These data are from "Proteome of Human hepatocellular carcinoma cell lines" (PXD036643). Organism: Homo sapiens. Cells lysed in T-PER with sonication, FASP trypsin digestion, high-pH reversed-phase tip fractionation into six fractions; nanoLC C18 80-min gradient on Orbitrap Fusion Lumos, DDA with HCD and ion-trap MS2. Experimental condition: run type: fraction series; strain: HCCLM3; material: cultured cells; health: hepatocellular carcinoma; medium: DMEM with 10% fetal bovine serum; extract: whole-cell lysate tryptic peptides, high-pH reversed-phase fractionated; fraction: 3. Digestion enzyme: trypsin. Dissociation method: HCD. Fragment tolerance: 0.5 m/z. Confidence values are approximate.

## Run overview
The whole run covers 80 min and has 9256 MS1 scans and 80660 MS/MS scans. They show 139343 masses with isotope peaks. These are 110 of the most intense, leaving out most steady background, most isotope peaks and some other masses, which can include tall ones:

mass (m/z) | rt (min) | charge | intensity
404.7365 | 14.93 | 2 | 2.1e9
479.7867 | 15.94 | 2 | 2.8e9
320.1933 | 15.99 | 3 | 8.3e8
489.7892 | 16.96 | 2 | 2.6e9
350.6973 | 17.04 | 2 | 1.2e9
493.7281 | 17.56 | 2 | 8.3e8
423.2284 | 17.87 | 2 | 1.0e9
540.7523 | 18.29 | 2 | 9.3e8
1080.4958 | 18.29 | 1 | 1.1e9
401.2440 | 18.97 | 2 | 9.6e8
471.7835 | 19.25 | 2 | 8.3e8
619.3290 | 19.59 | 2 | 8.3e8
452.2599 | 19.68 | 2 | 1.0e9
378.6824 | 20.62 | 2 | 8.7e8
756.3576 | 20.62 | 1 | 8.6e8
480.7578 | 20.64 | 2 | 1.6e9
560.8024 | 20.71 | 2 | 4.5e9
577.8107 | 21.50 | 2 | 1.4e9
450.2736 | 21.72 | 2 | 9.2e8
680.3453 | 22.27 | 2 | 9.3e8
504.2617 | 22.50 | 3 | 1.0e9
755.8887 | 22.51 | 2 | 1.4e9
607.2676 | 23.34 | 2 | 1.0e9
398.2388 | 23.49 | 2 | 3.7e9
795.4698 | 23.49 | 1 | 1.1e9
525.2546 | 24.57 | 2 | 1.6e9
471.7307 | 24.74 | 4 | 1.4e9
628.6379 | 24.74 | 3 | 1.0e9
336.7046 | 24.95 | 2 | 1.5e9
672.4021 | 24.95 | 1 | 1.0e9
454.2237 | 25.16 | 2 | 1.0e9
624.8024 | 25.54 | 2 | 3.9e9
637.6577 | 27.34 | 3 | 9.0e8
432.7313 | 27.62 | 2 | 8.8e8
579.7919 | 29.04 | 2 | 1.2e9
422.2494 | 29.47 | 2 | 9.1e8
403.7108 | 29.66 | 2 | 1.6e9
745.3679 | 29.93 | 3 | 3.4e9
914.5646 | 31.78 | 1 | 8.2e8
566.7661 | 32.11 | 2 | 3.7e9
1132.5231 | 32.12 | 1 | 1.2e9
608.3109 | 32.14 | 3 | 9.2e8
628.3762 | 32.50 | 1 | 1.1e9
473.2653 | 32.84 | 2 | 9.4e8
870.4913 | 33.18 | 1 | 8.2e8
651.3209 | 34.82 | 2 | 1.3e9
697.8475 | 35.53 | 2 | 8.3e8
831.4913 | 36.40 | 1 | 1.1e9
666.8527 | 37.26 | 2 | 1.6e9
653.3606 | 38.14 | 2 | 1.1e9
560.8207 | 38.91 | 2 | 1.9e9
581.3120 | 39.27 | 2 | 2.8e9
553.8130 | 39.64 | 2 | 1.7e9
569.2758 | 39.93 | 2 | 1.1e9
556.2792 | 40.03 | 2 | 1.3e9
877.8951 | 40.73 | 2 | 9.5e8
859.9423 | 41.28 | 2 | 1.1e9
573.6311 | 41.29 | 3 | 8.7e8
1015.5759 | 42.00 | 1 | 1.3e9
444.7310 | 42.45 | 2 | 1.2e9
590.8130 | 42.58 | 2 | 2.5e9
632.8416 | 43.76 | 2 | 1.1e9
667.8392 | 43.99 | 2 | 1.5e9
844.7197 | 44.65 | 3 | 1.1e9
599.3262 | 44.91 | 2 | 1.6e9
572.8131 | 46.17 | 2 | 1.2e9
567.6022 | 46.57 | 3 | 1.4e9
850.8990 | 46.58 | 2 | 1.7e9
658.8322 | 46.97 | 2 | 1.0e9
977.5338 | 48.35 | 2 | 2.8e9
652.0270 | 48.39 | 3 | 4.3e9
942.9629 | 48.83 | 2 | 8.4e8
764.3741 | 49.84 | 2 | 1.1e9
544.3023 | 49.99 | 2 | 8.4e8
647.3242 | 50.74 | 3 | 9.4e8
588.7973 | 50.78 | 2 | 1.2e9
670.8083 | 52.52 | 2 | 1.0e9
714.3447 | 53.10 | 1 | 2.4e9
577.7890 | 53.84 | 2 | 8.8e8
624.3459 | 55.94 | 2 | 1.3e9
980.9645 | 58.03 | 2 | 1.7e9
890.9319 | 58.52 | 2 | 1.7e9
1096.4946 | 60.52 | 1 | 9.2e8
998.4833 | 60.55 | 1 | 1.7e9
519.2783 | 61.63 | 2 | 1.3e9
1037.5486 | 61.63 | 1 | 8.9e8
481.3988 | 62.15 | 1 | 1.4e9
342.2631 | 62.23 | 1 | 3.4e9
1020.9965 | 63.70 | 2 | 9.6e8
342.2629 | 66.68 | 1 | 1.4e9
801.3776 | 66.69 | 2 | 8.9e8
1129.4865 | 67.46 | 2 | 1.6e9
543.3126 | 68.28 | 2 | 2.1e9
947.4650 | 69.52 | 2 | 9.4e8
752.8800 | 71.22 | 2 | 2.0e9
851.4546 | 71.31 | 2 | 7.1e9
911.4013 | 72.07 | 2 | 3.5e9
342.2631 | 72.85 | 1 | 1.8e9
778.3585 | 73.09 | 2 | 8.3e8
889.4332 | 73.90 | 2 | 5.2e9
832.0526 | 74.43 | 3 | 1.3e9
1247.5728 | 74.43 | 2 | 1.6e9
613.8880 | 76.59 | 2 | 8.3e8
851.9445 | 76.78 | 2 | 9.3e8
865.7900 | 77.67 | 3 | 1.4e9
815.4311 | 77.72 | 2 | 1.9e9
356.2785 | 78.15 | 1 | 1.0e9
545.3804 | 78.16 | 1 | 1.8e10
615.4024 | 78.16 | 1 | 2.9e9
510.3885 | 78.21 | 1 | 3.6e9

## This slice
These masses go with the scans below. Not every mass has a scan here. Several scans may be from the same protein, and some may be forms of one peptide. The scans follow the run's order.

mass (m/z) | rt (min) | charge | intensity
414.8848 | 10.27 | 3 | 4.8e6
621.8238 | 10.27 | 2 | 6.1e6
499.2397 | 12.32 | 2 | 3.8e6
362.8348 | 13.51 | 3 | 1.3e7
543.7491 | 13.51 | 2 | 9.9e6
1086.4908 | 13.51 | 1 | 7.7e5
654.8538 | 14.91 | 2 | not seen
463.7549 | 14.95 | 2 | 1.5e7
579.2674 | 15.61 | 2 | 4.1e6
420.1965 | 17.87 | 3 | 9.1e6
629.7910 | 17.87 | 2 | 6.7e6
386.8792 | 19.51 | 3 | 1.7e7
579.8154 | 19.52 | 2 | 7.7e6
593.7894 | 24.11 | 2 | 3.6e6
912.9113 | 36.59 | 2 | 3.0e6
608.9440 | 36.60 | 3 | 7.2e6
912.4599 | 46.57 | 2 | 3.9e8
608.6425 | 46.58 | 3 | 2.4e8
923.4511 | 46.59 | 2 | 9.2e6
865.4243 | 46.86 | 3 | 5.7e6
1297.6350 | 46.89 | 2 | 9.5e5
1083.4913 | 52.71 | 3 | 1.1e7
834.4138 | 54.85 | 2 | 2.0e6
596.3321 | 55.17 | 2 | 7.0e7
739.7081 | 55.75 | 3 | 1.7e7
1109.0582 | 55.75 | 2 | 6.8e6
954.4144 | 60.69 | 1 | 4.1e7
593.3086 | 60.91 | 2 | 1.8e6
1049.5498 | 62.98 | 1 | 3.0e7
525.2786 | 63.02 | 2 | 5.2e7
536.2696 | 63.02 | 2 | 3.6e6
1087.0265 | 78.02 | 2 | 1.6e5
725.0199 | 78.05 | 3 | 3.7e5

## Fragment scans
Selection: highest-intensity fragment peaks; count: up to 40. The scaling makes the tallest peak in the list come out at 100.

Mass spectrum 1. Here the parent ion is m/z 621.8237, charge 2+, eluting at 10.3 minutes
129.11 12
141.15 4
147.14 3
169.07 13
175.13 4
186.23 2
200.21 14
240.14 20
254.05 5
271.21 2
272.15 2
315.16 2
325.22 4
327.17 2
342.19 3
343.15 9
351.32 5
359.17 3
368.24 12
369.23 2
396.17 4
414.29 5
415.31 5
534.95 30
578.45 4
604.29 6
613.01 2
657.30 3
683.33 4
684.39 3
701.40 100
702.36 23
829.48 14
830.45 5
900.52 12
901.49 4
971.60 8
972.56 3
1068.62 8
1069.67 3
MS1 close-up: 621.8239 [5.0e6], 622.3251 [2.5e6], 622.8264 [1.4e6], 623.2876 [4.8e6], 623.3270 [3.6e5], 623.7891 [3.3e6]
Assigned peaks: y3 +PSR = 359.17, y6 +GST = 604.29, y7 +P = 701.40, y7^2 = 351.32, y8 +K = 829.48, y8^2 = 415.31, y9 +A = 900.52, y10 +A = 971.60, y12^2 +SP = 578.45, b3 +SSP = 272.15, b4 +A = 343.15, b5 +A = 414.29, y7-H2O = 683.33, b3-H2O = 254.05, b4-H2O = 325.22, b5-H2O = 396.17, a2 = 147.14, a4 = 315.16, y11^2 or b12^2 = 534.95, precursor-H2O^2 = 613.01, y7 iso1 = 702.36, y8 iso1 = 830.45, y9 iso1 = 901.49, y10 iso1 = 972.56
Peptide matches:
  SSPAAKPGSTPSR - 0.99
Source protein: Microtubule-associated protein RP/EB family member 2 (MAPRE2, Q15555)

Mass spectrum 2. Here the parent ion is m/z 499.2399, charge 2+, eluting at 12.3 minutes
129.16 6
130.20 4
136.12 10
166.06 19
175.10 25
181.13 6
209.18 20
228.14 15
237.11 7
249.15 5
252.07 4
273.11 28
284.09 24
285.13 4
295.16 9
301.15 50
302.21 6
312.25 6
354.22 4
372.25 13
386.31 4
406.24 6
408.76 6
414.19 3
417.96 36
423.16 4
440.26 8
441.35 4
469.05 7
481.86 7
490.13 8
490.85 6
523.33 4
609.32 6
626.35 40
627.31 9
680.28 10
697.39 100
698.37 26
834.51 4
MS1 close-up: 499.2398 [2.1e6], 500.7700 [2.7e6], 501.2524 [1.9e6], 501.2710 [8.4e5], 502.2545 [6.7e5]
Assigned peaks: y1 +R = 175.10, y2 +H = 312.25, y3 +Q = 440.26, y4 +W = 626.35, y5 +A = 697.39, y6 +H = 834.51, y6^2 = 417.96, b2 +YH = 301.15, b3 +A = 372.25, y2-NH3 = 295.16, y3-NH3 = 423.16, y4-NH3 = 609.32, y5-NH3 = 680.28, b2-NH3 = 284.09, b3-H2O = 354.22, a2 = 273.11, y4 iso1 = 627.31, y5 iso1 = 698.37
Peptide matches:
  YHAWQHR - 0.99
Source protein: Protein farnesyltransferase/geranylgeranyltransferase type-1 subunit alpha (FNTA, P49354)

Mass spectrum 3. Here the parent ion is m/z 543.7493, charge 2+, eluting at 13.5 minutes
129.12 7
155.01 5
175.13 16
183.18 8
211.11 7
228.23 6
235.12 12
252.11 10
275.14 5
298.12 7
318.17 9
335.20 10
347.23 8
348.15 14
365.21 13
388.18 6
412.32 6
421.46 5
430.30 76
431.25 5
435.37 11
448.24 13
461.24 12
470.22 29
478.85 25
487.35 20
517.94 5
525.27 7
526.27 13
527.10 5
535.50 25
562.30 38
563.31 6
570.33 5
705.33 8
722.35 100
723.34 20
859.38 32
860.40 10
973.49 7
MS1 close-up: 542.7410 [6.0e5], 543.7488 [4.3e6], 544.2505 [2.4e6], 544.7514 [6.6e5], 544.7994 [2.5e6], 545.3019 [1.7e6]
Assigned peaks: y1 +R = 175.13, y2 +C(cam) = 335.20, y3 +L = 448.24, y4 +N = 562.30, y5 +C(cam) = 722.35, y6 +H = 859.38, y7 +N = 973.49, y7^2 = 487.35, b2 +LN = 228.23, b3 +H = 365.21, b4 +C(cam) = 525.27, y2-NH3 = 318.17, y5-NH3 = 705.33, b2-NH3 = 211.11, b3-H2O = 347.23, b3-NH3 = 348.15, y6^2 or y3-H2O = 430.30, y4 iso1 = 563.31, y5 iso1 = 723.34, y6 iso1 = 860.40
Peptide matches:
  LNHC(cam)NLC(cam)R - 0.99
Source protein: Dynamin-like GTPase OPA1, mitochondrial (OPA1, O60313)

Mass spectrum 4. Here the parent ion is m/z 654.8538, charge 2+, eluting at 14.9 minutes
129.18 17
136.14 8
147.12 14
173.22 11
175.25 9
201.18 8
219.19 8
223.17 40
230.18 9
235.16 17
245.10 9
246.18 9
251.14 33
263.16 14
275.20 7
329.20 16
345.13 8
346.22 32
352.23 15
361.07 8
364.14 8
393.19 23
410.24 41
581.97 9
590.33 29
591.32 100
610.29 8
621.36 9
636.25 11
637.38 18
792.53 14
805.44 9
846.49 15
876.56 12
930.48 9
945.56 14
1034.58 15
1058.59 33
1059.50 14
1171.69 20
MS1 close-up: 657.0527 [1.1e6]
Assigned peaks: y1 +K = 147.12, y2 +K = 275.20, y7 = 846.49, y8 +V = 945.56, y9 +L = 1058.59, y10 +L = 1171.69, b2 +HL = 251.14, b3 +L = 364.14, b9 = 1034.58, b10^2 +K = 581.97, y1-H2O = 129.18, y5-NH3 = 621.36, b3-H2O = 346.22, a2 = 223.17, y9 iso1 = 1059.50
Peptide matches:
  HLLVHAPEDKK plus a sodium ion in place of a proton (+21.982 Da), site not determined - 0.90
Source protein: ATP-citrate synthase (ACLY, P53396)

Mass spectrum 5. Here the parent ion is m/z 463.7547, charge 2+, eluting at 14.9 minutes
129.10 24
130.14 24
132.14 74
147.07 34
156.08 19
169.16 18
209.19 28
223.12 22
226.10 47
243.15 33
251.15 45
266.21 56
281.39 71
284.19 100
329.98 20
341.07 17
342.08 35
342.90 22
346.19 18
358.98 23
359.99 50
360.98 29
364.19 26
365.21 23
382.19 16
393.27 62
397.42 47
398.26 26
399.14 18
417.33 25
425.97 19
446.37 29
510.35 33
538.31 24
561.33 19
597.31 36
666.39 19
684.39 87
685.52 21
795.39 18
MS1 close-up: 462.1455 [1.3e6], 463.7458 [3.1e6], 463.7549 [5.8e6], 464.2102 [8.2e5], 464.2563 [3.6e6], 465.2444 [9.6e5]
Assigned peaks: y1 +K = 147.07, y2 +H = 284.19, y3 +L = 397.42, y4 +L = 510.35, y5 +S = 597.31, y6 +S = 684.39, b2 +NQ = 243.15, b4 +SS = 417.33, y1-H2O = 129.10, y2-H2O = 266.21, y6-H2O = 666.39, b2-NH3 = 226.10, y6 iso1 = 685.52
Peptide matches:
  NQSSLLHK - 0.99
Source protein: Chromodomain-helicase-DNA-binding protein 1-like (CHD1L, Q86WJ1)

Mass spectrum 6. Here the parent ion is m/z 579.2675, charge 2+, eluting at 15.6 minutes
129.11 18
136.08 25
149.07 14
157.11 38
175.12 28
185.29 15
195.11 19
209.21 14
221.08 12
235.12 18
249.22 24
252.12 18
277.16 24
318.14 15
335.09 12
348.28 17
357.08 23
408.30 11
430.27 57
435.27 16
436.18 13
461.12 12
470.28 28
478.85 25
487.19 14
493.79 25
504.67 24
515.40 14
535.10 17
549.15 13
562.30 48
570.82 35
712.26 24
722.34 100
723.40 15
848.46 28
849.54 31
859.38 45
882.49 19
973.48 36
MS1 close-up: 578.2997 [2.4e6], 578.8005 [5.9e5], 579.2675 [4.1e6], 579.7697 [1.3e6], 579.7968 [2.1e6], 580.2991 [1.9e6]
Against scan 3, this peptide measures about 71.04 Da heavier. The peaks in common include that scan's y1, y2, y4, y5, y6, y7 and y7^2.
Assigned peaks: y1 +R = 175.12, y2 +C(cam) = 335.09, y4 +NL = 562.30, y5 +C(cam) = 722.34, y6 +H = 859.38, y7 +N = 973.48, y7^2 = 487.19, b2 +AL = 185.29, y2-NH3 = 318.14, a4 = 408.30, a2 or y1-H2O = 157.11, y3-H2O or y6^2 = 430.27, y5 iso1 = 723.40
Peptide matches:
  ALNHC(cam)NLC(cam)R - 0.99
Source protein: Dynamin-like GTPase OPA1, mitochondrial (OPA1, O60313)

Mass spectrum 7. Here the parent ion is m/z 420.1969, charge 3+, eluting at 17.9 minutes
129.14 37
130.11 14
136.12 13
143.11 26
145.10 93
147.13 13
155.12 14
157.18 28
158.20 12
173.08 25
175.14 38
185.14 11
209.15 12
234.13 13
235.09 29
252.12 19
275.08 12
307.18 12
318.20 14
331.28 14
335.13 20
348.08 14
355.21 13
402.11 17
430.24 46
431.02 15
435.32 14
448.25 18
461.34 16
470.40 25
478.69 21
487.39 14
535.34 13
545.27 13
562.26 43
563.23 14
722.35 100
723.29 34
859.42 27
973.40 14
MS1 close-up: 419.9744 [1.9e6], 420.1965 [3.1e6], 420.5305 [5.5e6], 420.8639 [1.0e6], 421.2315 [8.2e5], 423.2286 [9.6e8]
Compared with scan 6, the neutral mass is about 101.05 Da heavier. The peaks in common include scan 6's y1, y2, y4, y5, y6, y7 and y7^2.
Assigned peaks: y1 +R = 175.14, y2 +C(cam) = 335.13, y3 +L = 448.25, y4 +N = 562.26, y5 +C(cam) = 722.35, y6 +H = 859.42, y7 +N = 973.40, y7^2 = 487.39, b2 +TA = 173.08, y1-H2O = 157.18, y2-NH3 = 318.20, y4-NH3 = 545.27, b2-H2O = 155.12, a2 = 145.10, y6^2 or y3-H2O = 430.24, y4 iso1 = 563.23, y5 iso1 = 723.29
Peptide matches:
  TALNHC(cam)NLC(cam)R - 0.99
Source protein: Dynamin-like GTPase OPA1, mitochondrial (OPA1, O60313)

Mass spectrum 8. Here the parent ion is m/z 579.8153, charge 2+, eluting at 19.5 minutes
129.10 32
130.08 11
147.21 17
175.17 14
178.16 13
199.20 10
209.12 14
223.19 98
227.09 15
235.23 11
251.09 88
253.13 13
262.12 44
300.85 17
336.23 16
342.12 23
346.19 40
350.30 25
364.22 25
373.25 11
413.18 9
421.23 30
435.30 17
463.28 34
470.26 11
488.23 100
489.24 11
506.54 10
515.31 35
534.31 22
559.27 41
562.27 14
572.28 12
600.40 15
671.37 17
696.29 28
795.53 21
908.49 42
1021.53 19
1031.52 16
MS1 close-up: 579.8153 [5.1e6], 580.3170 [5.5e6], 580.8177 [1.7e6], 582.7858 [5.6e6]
Against scan 4, the neutral mass is about 150.08 Da lighter. Shared peaks include that scan's b2, b3 and y1. Shifted by that mass: that scan's y7 to 696.29 (y6 here), y8 to 795.53 (y7 here), y9 to 908.49 (y8 here), y10 to 1021.53 (y9 here).
Assigned peaks: y1 +K = 147.21, y2 +D = 262.12, y4 +PE = 488.23, y5 +A = 559.27, y6 +H = 696.29, y7 +V = 795.53, y8 +L = 908.49, y9 +L = 1021.53, b2 +HL = 251.09, b3 +L = 364.22, b4 +V = 463.28, b5 +H = 600.40, b5^2 = 300.85, b6 +A = 671.37, y1-H2O = 129.10, y3-H2O = 373.25, y4-H2O = 470.26, b3-H2O = 346.19, a2 = 223.19, a3 = 336.23, a4 = 435.30, y4 iso1 = 489.24
Peptide matches:
  HLLVHAPEDK - 0.99
Source protein: ATP-citrate synthase (ACLY, P53396)

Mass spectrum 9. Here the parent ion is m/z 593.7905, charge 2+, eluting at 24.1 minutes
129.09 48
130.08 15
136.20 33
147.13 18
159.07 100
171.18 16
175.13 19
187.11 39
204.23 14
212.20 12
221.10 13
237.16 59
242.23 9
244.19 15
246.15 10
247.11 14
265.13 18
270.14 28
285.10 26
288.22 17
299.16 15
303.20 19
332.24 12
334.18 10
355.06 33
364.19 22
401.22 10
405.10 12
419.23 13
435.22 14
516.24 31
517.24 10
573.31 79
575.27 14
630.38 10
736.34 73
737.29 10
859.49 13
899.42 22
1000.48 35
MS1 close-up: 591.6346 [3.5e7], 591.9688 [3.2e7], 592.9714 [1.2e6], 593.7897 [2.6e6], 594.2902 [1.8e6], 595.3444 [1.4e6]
Assigned peaks: y1 +K = 147.13, y3 +GQ = 332.24, y4 +S = 419.23, y5 +P = 516.24, y6 +G = 573.31, y7 +Y = 736.34, y8 +Y = 899.42, y9 +T = 1000.48, b2 +SV = 187.11, b3 +T = 288.22, y1-H2O = 129.09, y4-H2O = 401.22, b3-H2O = 270.14, a2 = 159.07, immonium Y = 136.20, y5 iso1 = 517.24, y7 iso1 = 737.29
Peptide matches:
  SVTYYGPSGQK - 0.99
Source protein: CD166 antigen (ALCAM, Q13740)

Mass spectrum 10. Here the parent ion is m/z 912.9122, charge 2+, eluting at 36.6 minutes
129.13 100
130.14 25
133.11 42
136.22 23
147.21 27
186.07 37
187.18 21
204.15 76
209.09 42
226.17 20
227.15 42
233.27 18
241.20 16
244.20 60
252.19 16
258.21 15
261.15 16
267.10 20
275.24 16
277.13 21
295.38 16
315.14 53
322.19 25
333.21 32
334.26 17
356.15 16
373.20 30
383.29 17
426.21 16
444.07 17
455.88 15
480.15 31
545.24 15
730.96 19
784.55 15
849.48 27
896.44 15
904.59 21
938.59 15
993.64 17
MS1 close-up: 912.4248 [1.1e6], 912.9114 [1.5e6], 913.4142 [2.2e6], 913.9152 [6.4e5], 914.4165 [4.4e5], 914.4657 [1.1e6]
Assigned peaks: y1 +K = 147.21, y2 +G = 204.15, y3 +E = 333.21, y4 +F = 480.15, b2 +DQ = 244.20, b3 +E = 373.20, b8 = 938.59, y1-H2O = 129.13, y2-H2O = 186.07, b2-H2O = 226.17, b2-NH3 = 227.15, b3-NH3 = 356.15, immonium Y = 136.22
Peptide matches:
  DQEEGKNHMYLFEGK - 0.99
Source protein: Chromodomain-helicase-DNA-binding protein 1-like (CHD1L, Q86WJ1)

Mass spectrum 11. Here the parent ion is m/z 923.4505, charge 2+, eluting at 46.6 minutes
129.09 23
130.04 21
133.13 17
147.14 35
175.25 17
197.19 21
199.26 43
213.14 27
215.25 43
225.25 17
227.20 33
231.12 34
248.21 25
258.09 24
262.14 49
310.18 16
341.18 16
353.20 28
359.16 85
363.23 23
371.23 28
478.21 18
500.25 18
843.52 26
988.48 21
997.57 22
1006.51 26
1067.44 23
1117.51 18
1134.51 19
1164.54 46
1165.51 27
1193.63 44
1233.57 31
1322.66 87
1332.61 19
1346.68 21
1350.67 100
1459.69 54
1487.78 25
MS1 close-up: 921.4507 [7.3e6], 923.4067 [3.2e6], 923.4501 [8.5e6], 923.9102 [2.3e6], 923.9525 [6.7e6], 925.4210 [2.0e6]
Assigned peaks: y1 +K = 147.14, y2 +D = 262.14, y3 +P = 359.16, y7 = 843.52, y8 +Y = 1006.51, y9 +Q = 1134.51, y10 +V = 1233.57, y11 +L = 1346.68, b3 +ELQ = 371.23, b4 +E = 500.25, b11 = 1350.67, b12 +H = 1487.78, y1-H2O = 129.09, y3-H2O = 341.18, y4-H2O = 478.21, y8-H2O = 988.48, y9-NH3 = 1117.51, b2-H2O = 225.25, b3-H2O = 353.20, b11-H2O = 1332.61, a2 = 215.25
Peptide matches:
  ELQELVQYPVEHPDK with a sodium ion in place of a proton (+21.982 Da) (unlocalised) - 0.90
Source protein: Transitional endoplasmic reticulum ATPase (VCP, P55072)

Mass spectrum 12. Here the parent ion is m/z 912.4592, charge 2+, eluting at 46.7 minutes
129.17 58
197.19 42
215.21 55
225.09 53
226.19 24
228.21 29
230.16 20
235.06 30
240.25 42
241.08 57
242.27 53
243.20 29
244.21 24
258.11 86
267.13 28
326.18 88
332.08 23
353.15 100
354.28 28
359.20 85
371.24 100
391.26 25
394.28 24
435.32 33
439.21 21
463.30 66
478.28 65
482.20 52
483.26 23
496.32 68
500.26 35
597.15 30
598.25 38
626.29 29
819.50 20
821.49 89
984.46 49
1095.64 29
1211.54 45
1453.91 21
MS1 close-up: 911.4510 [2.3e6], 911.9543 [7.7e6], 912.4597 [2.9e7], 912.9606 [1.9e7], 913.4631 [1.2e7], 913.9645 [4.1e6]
Against scan 11, the neutral mass is about 21.98 Da lighter. Shared peaks include scan 11's b3, b4 and y3. Moved by the same mass: scan 11's y7 to 821.49, y8 to 984.46, y10 to 1211.54.
Assigned peaks: y3 +PDK = 359.20, y4 +H = 496.32, y7 +PVE = 821.49, y8 +Y = 984.46, y10 +VQ = 1211.54, y12 +EL = 1453.91, b2 +EL = 243.20, b3 +Q = 371.24, b4 +E = 500.26, y1-H2O = 129.17, y4-H2O = 478.28, b2-H2O = 225.09, b3-H2O = 353.15, b4-H2O = 482.20, a2 = 215.21
Peptide matches:
  ELQELVQYPVEHPDK - 0.99
Source protein: Transitional endoplasmic reticulum ATPase (VCP, P55072)

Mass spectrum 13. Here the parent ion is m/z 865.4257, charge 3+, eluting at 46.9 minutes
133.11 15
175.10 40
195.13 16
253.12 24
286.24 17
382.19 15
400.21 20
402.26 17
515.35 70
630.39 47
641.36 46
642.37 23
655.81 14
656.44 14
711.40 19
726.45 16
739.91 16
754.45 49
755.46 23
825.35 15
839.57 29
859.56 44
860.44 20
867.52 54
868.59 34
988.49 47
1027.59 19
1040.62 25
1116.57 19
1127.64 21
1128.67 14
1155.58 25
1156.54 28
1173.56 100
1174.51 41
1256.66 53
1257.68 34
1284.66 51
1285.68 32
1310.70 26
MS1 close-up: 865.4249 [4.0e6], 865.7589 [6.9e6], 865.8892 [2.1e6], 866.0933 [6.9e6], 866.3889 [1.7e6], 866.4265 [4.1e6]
Assigned peaks: y1 +R = 175.10, y3 +VQ = 402.26, y4 +L = 515.35, y5 +D = 630.39, y8 +END = 988.49, y9 +Q = 1116.57, y10 +G = 1173.56, y11 +H = 1310.70, b5 = 641.36, b6 +L = 754.45, b7 +L = 867.52, b8 +C(cam) = 1027.59, b9 +Q = 1155.58, b10 +E = 1284.66, b12^2 +HG = 739.91, b17^2 = 1040.62, y2-NH3 = 286.24, y10-NH3 = 1156.54, b2-NH3 = 253.12, b3-NH3 = 382.19, a6 = 726.45, a7 = 839.57, a9 = 1127.64, y11^2 or b16^3 = 655.81, b11^2 or y12-H2O^2 = 711.40, b5 iso1 = 642.37, b6 iso1 = 755.46, y10 iso1 = 1174.51, b10 iso1 = 1285.68
Peptide matches:
  LREIELLC(cam)QEHGQENDDLVQR - 0.99
Source protein: Microtubule-associated protein RP/EB family member 2 (MAPRE2, Q15555)

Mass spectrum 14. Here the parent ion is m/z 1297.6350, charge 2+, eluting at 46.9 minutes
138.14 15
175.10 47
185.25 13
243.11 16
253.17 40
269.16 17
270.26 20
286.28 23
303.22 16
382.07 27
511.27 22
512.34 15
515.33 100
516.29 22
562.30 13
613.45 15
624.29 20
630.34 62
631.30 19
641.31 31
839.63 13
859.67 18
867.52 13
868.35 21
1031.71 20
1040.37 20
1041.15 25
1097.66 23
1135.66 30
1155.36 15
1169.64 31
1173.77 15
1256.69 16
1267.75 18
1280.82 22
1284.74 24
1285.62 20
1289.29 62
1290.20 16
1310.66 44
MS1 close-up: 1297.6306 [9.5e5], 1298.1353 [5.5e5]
Same neutral mass as scan 13, at another charge and at about the same time. Recurring here: that scan's b5, b7, b10, y1, y4, y5 and y11.
Assigned peaks: y1 +R = 175.10, y2 +Q = 303.22, y4 +LV = 515.33, y5 +D = 630.34, y11 = 1310.66, b2 +LR = 270.26, b4 +EI = 512.34, b5 +E = 641.31, b7 +LL = 867.52, b10 +C(cam)QE = 1284.74, b2-NH3 = 253.17, b5-NH3 = 624.29, a5 = 613.45, a7 = 839.63, a10 = 1256.69, y4 iso1 = 516.29, y5 iso1 = 631.30, b10 iso1 = 1285.62
Peptide matches:
  LREIELLC(cam)QEHGQENDDLVQR - 0.99
Source protein: Microtubule-associated protein RP/EB family member 2 (MAPRE2, Q15555)

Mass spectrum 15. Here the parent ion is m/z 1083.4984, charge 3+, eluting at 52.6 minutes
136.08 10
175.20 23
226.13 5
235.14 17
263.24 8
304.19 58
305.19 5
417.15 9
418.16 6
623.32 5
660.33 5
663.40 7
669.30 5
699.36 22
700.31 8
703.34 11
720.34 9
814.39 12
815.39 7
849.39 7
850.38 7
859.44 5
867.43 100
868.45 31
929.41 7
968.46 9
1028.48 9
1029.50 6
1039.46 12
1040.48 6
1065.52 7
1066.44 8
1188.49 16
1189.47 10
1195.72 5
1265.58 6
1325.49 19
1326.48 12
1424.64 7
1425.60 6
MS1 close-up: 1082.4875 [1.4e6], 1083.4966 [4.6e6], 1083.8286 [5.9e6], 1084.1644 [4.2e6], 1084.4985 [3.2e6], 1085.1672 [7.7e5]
Assigned peaks: y1 +R = 175.20, y6 = 699.36, y7 +D = 814.39, y8 +D = 929.41, y9 +V = 1028.48, y10 +C(cam) = 1188.49, y11 +H = 1325.49, y11^2 = 663.40, y12 +V = 1424.64, y22^2 = 1195.72, b2 +YV = 263.24, b8 = 859.44, b10-H2O = 1066.44, b13-H2O = 1265.58, a2 = 235.14, immonium Y = 136.08, y6 iso1 = 700.31, y7 iso1 = 815.39, y9 iso1 = 1029.50, y10 iso1 = 1189.47, y11 iso1 = 1326.48, y12 iso1 = 1425.60
Peptide matches:
  YVSGDVTHPQAGAEDALIVHC(cam)VDDSGHWGR - 0.90
Source protein: Chromodomain-helicase-DNA-binding protein 1-like (CHD1L, Q86WJ1)

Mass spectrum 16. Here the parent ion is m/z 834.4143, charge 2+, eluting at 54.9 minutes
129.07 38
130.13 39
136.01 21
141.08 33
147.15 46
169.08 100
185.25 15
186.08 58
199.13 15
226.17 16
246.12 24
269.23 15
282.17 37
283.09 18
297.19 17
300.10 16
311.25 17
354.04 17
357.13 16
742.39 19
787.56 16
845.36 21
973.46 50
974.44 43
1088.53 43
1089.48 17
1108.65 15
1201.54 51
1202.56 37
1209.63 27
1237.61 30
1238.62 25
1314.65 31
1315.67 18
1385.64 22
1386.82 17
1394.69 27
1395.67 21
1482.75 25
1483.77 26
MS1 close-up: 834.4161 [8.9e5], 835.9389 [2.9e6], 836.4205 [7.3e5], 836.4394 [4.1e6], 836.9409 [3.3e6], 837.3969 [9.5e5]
Assigned peaks: y1 +K = 147.15, y2 +V = 246.12, y6 = 787.56, y8 +GE = 973.46, y9 +D = 1088.53, y10 +I = 1201.54, y11 +I = 1314.65, y12 +A = 1385.64, y13 +P = 1482.75, b2 +GQ = 186.08, b3 +P = 283.09, b4 +A = 354.04, y1-H2O = 129.07, b2-NH3 = 169.08, a13 = 1394.69, immonium Y = 136.01, y9 iso1 = 1089.48, y10 iso1 = 1202.56, y11 iso1 = 1315.67, y12 iso1 = 1386.82, y13 iso1 = 1483.77
Peptide matches:
  GQPAIIDGELYNEVK + a sodium ion in place of a proton (+21.982 Da) (site open) - 0.90
Source protein: Nuclear migration protein nudC (NUDC, Q9Y266)

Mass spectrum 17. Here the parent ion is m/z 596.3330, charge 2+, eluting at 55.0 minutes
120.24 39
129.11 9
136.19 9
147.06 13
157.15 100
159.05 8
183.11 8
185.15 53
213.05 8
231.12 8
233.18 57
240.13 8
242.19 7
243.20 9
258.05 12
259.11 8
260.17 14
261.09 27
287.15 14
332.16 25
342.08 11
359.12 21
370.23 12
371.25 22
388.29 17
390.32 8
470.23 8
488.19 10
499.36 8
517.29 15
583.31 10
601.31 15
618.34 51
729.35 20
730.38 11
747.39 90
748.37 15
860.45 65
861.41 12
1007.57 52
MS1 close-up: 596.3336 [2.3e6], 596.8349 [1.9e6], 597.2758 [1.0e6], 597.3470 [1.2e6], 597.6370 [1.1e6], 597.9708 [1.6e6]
Assigned peaks: y1 +K = 147.06, y2 +L = 260.17, y3 +Q = 388.29, y4 +E = 517.29, y5 +T = 618.34, y6 +E = 747.39, y7 +L = 860.45, y8 +F = 1007.57, b2 +AL = 185.15, b3 +F = 332.16, y1-H2O = 129.11, y2-H2O = 242.19, y2-NH3 = 243.20, y3-H2O = 370.23, y3-NH3 = 371.25, y4-H2O = 499.36, y5-NH3 = 601.31, y6-H2O = 729.35, a2 = 157.15, immonium F = 120.24, y6 iso1 = 748.37, y7 iso1 = 861.41
Peptide matches:
  ALFLETEQLK - 0.99
Source protein: CD166 antigen (ALCAM, Q13740)

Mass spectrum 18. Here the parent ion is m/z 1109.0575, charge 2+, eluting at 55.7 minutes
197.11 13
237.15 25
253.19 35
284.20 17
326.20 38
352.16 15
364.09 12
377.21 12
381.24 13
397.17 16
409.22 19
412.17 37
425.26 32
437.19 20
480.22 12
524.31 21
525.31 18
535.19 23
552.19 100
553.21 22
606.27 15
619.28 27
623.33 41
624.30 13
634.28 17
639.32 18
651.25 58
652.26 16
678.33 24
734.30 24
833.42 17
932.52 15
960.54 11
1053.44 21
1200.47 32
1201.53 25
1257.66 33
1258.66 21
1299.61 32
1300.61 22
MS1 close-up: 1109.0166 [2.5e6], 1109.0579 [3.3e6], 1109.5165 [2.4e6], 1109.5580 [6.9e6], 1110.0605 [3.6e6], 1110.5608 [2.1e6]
Assigned peaks: y3 +TEK = 377.21, y5 +NQ = 619.28, y6 +D = 734.30, y7 +V = 833.42, y11 = 1257.66, b4 = 437.19, b5 +D = 552.19, b6 +V = 651.25, b9 +PVI = 960.54, b5-NH3 = 535.19, b6-NH3 = 634.28, a4 = 409.22, a6 = 623.33, y8 or a9 = 932.52, b5 iso1 = 553.21, b6 iso1 = 652.26, y11 iso1 = 1258.66
Peptide matches:
  GNQHDVPVIPLDVVDNQTEK - 0.90
Source protein: Caspase-6 (CASP6, P55212)

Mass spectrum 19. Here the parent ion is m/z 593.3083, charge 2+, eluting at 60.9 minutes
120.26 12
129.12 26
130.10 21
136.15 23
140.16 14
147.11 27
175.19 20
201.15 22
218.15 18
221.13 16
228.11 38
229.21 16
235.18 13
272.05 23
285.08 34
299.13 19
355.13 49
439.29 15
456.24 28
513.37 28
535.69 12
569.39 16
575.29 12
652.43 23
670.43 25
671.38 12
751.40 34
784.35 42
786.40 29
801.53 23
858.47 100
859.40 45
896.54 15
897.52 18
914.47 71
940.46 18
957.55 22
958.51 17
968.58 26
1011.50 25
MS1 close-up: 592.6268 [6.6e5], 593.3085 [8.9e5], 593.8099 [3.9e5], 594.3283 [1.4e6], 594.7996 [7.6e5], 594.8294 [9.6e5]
Assigned peaks: y1 +K = 147.11, y2 +A = 218.15, y6 = 652.43, y7 +V = 751.40, y8 +Y = 914.47, b3 +DGV = 272.05, b7 = 784.35, b8 +L = 897.52, b9 +A = 968.58, y1-H2O = 129.12, y2-NH3 = 201.15, a9 = 940.46, a10 = 1011.50, immonium Y = 136.15
Peptide matches:
  DGVYVLDLAAK + a sodium ion in place of a proton (+21.982 Da) (site open) - 0.90
Source protein: ATP-citrate synthase (ACLY, P53396)

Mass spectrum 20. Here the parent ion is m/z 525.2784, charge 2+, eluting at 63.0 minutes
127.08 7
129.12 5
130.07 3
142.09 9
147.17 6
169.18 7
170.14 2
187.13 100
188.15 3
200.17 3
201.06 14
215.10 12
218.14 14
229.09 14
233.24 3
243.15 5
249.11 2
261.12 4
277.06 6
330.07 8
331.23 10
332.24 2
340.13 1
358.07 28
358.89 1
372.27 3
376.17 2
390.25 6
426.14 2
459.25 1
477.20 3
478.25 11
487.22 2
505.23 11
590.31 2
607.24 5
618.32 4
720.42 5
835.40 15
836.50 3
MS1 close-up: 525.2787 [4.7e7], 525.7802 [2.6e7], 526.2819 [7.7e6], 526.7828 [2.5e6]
Assigned peaks: y1 +K = 147.17, y2 +A = 218.14, y3 +L = 331.23, y4 +F = 478.25, y5 +E = 607.24, y6 +L = 720.42, y7 +D = 835.40, b2 +DV = 215.10, b3 +D = 330.07, y1-H2O = 129.12, y2-H2O = 200.17, y2-NH3 = 201.06, y5-NH3 = 590.31, b4-NH3 = 426.14, a2 = 187.13, y7 iso1 = 836.50
Peptide matches:
  DVDLEFLAK - 0.99
Source protein: Transitional endoplasmic reticulum ATPase (VCP, P55072)

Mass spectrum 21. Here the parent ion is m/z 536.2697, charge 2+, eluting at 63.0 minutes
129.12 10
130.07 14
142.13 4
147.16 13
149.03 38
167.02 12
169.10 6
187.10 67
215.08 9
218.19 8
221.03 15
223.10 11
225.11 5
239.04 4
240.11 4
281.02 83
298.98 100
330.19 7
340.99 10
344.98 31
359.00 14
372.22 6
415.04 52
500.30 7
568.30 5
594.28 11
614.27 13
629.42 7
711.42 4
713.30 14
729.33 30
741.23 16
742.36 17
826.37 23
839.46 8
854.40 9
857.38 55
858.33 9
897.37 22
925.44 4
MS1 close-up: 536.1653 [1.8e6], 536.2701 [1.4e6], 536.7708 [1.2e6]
Relative to scan 20, this peptide measures about 21.98 Da heavier. The peaks in common include scan 20's b2, b3, y1 and y2. Shifted by that mass: that scan's y5 to 629.42, y6 to 742.36, y7 to 857.38.
Assigned peaks: y1 +K = 147.16, y2 +A = 218.19, y5 +E(na)FL = 629.42, y6 +L = 742.36, y7 +D = 857.38, b2 +DV = 215.08, b3 +D = 330.19, b5 +LE(na) = 594.28, b6 +F = 741.23, b7 +L = 854.40, b8 +A = 925.44, y1-H2O = 129.12, y1-NH3 = 130.07, y7-H2O = 839.46, a2 = 187.10, a6 = 713.30, a7 = 826.37, a8 = 897.37, y7 iso1 = 858.33
Peptide matches:
  DVDLEFLAK plus a sodium ion in place of a proton (+21.982 Da), site not determined - 0.90
Source protein: Transitional endoplasmic reticulum ATPase (VCP, P55072)

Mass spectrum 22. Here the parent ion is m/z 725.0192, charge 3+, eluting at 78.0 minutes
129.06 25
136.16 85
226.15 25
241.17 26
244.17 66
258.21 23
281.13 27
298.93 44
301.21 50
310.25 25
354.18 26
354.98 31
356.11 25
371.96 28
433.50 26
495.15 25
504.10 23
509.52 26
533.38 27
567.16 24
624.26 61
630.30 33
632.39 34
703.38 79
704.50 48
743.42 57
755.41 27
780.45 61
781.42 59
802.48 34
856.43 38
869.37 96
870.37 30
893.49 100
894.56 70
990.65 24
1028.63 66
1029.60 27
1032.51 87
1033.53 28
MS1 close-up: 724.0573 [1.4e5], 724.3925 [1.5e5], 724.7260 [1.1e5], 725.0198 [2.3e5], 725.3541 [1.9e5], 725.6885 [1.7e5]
Assigned peaks: y2 +PK = 244.17, y5 +EEQ = 630.30, y6 +I = 743.42, y7 +I = 856.43, y9 +TA = 1028.63, b4 = 495.15, b5 +E = 624.26, b6 +M = 755.41, b7 +N = 869.37, b8 +Y = 1032.51, y1-H2O = 129.06, y2-H2O = 226.15, y3-H2O = 354.18, immonium Y = 136.16, b7 iso1 = 870.37, b8 iso1 = 1033.53
Peptide matches:
  DLHEEMNYITAIIEEQPK - 0.99
Source protein: Protein farnesyltransferase/geranylgeranyltransferase type-1 subunit alpha (FNTA, P49354)

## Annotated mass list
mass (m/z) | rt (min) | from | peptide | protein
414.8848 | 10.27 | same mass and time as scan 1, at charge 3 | SSPAAKPGSTPSR | MAPRE2
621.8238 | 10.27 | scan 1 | SSPAAKPGSTPSR | MAPRE2
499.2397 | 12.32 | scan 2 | YHAWQHR | FNTA
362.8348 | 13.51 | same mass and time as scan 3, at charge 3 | LNHC(cam)NLC(cam)R | OPA1
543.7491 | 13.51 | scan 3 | LNHC(cam)NLC(cam)R | OPA1
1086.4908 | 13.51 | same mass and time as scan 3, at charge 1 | LNHC(cam)NLC(cam)R | OPA1
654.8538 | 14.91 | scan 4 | HLLVHAPEDKK plus a sodium ion in place of a proton (+21.982 Da), site not determined | ACLY
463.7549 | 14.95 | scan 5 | NQSSLLHK | CHD1L
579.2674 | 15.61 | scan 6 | ALNHC(cam)NLC(cam)R | OPA1
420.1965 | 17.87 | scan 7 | TALNHC(cam)NLC(cam)R | OPA1
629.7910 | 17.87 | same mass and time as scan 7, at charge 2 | TALNHC(cam)NLC(cam)R | OPA1
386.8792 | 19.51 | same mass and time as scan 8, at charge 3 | HLLVHAPEDK | ACLY
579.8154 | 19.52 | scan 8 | HLLVHAPEDK | ACLY
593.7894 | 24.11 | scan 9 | SVTYYGPSGQK | ALCAM
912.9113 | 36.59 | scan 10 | DQEEGKNHMYLFEGK | CHD1L
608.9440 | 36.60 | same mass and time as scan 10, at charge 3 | DQEEGKNHMYLFEGK | CHD1L
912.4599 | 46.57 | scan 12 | ELQELVQYPVEHPDK | VCP
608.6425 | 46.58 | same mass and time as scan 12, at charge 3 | ELQELVQYPVEHPDK | VCP
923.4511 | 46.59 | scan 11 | ELQELVQYPVEHPDK with a sodium ion in place of a proton (+21.982 Da); the site is not settled | VCP
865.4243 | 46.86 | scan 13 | LREIELLC(cam)QEHGQENDDLVQR | MAPRE2
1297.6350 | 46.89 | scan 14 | LREIELLC(cam)QEHGQENDDLVQR | MAPRE2
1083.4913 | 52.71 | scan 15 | YVSGDVTHPQAGAEDALIVHC(cam)VDDSGHWGR | CHD1L
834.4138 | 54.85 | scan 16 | GQPAIIDGELYNEVK + a sodium ion in place of a proton (+21.982 Da) (site open) | NUDC
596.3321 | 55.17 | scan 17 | ALFLETEQLK | ALCAM
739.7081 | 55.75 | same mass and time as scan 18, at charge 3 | GNQHDVPVIPLDVVDNQTEK | CASP6
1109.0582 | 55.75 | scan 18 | GNQHDVPVIPLDVVDNQTEK | CASP6
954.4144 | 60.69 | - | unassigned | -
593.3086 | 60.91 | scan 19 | DGVYVLDLAAK with a sodium ion in place of a proton (+21.982 Da) (unlocalised) | ACLY
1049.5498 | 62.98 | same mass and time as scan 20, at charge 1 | DVDLEFLAK | VCP
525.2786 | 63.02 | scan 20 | DVDLEFLAK | VCP
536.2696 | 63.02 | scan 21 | DVDLEFLAK with a sodium ion in place of a proton (+21.982 Da) (unlocalised) | VCP
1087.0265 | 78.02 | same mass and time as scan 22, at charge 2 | DLHEEMNYITAIIEEQPK | FNTA
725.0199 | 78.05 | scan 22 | DLHEEMNYITAIIEEQPK | FNTA

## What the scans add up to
- Scans 1, 13 and 14: 2 peptides of Microtubule-associated protein RP/EB family member 2 (MAPRE2, Q15555). These scans cover residues 208-220 and 272-292 of its 327 residues.
- Scans 2 and 22: 2 peptides of Protein farnesyltransferase/geranylgeranyltransferase type-1 subunit alpha (FNTA, P49354). These scans cover residues 147-164 and 200-206 of its 379 residues.
- Scans 3, 6 and 7: 3 peptides of Dynamin-like GTPase OPA1, mitochondrial (OPA1, O60313). These scans cover residues 848-857 of its 960 residues.
- Scans 4, 8 and 19: 3 peptides of ATP-citrate synthase (ACLY, P53396). These scans cover residues 168-178 and 210-220 of its 1101 residues.
- Scans 5, 10 and 15: 3 peptides of Chromodomain-helicase-DNA-binding protein 1-like (CHD1L, Q86WJ1). These scans cover residues 181-188, 564-578 and 719-748 of its 897 residues.
- Scans 9 and 17: 2 peptides of CD166 antigen (ALCAM, Q13740). These scans cover residues 143-152 and 221-231 of its 583 residues.
- Scans 11, 12, 20 and 21: 2 peptides of Transitional endoplasmic reticulum ATPase (VCP, P55072). These scans cover residues 488-502 and 669-677 of its 806 residues.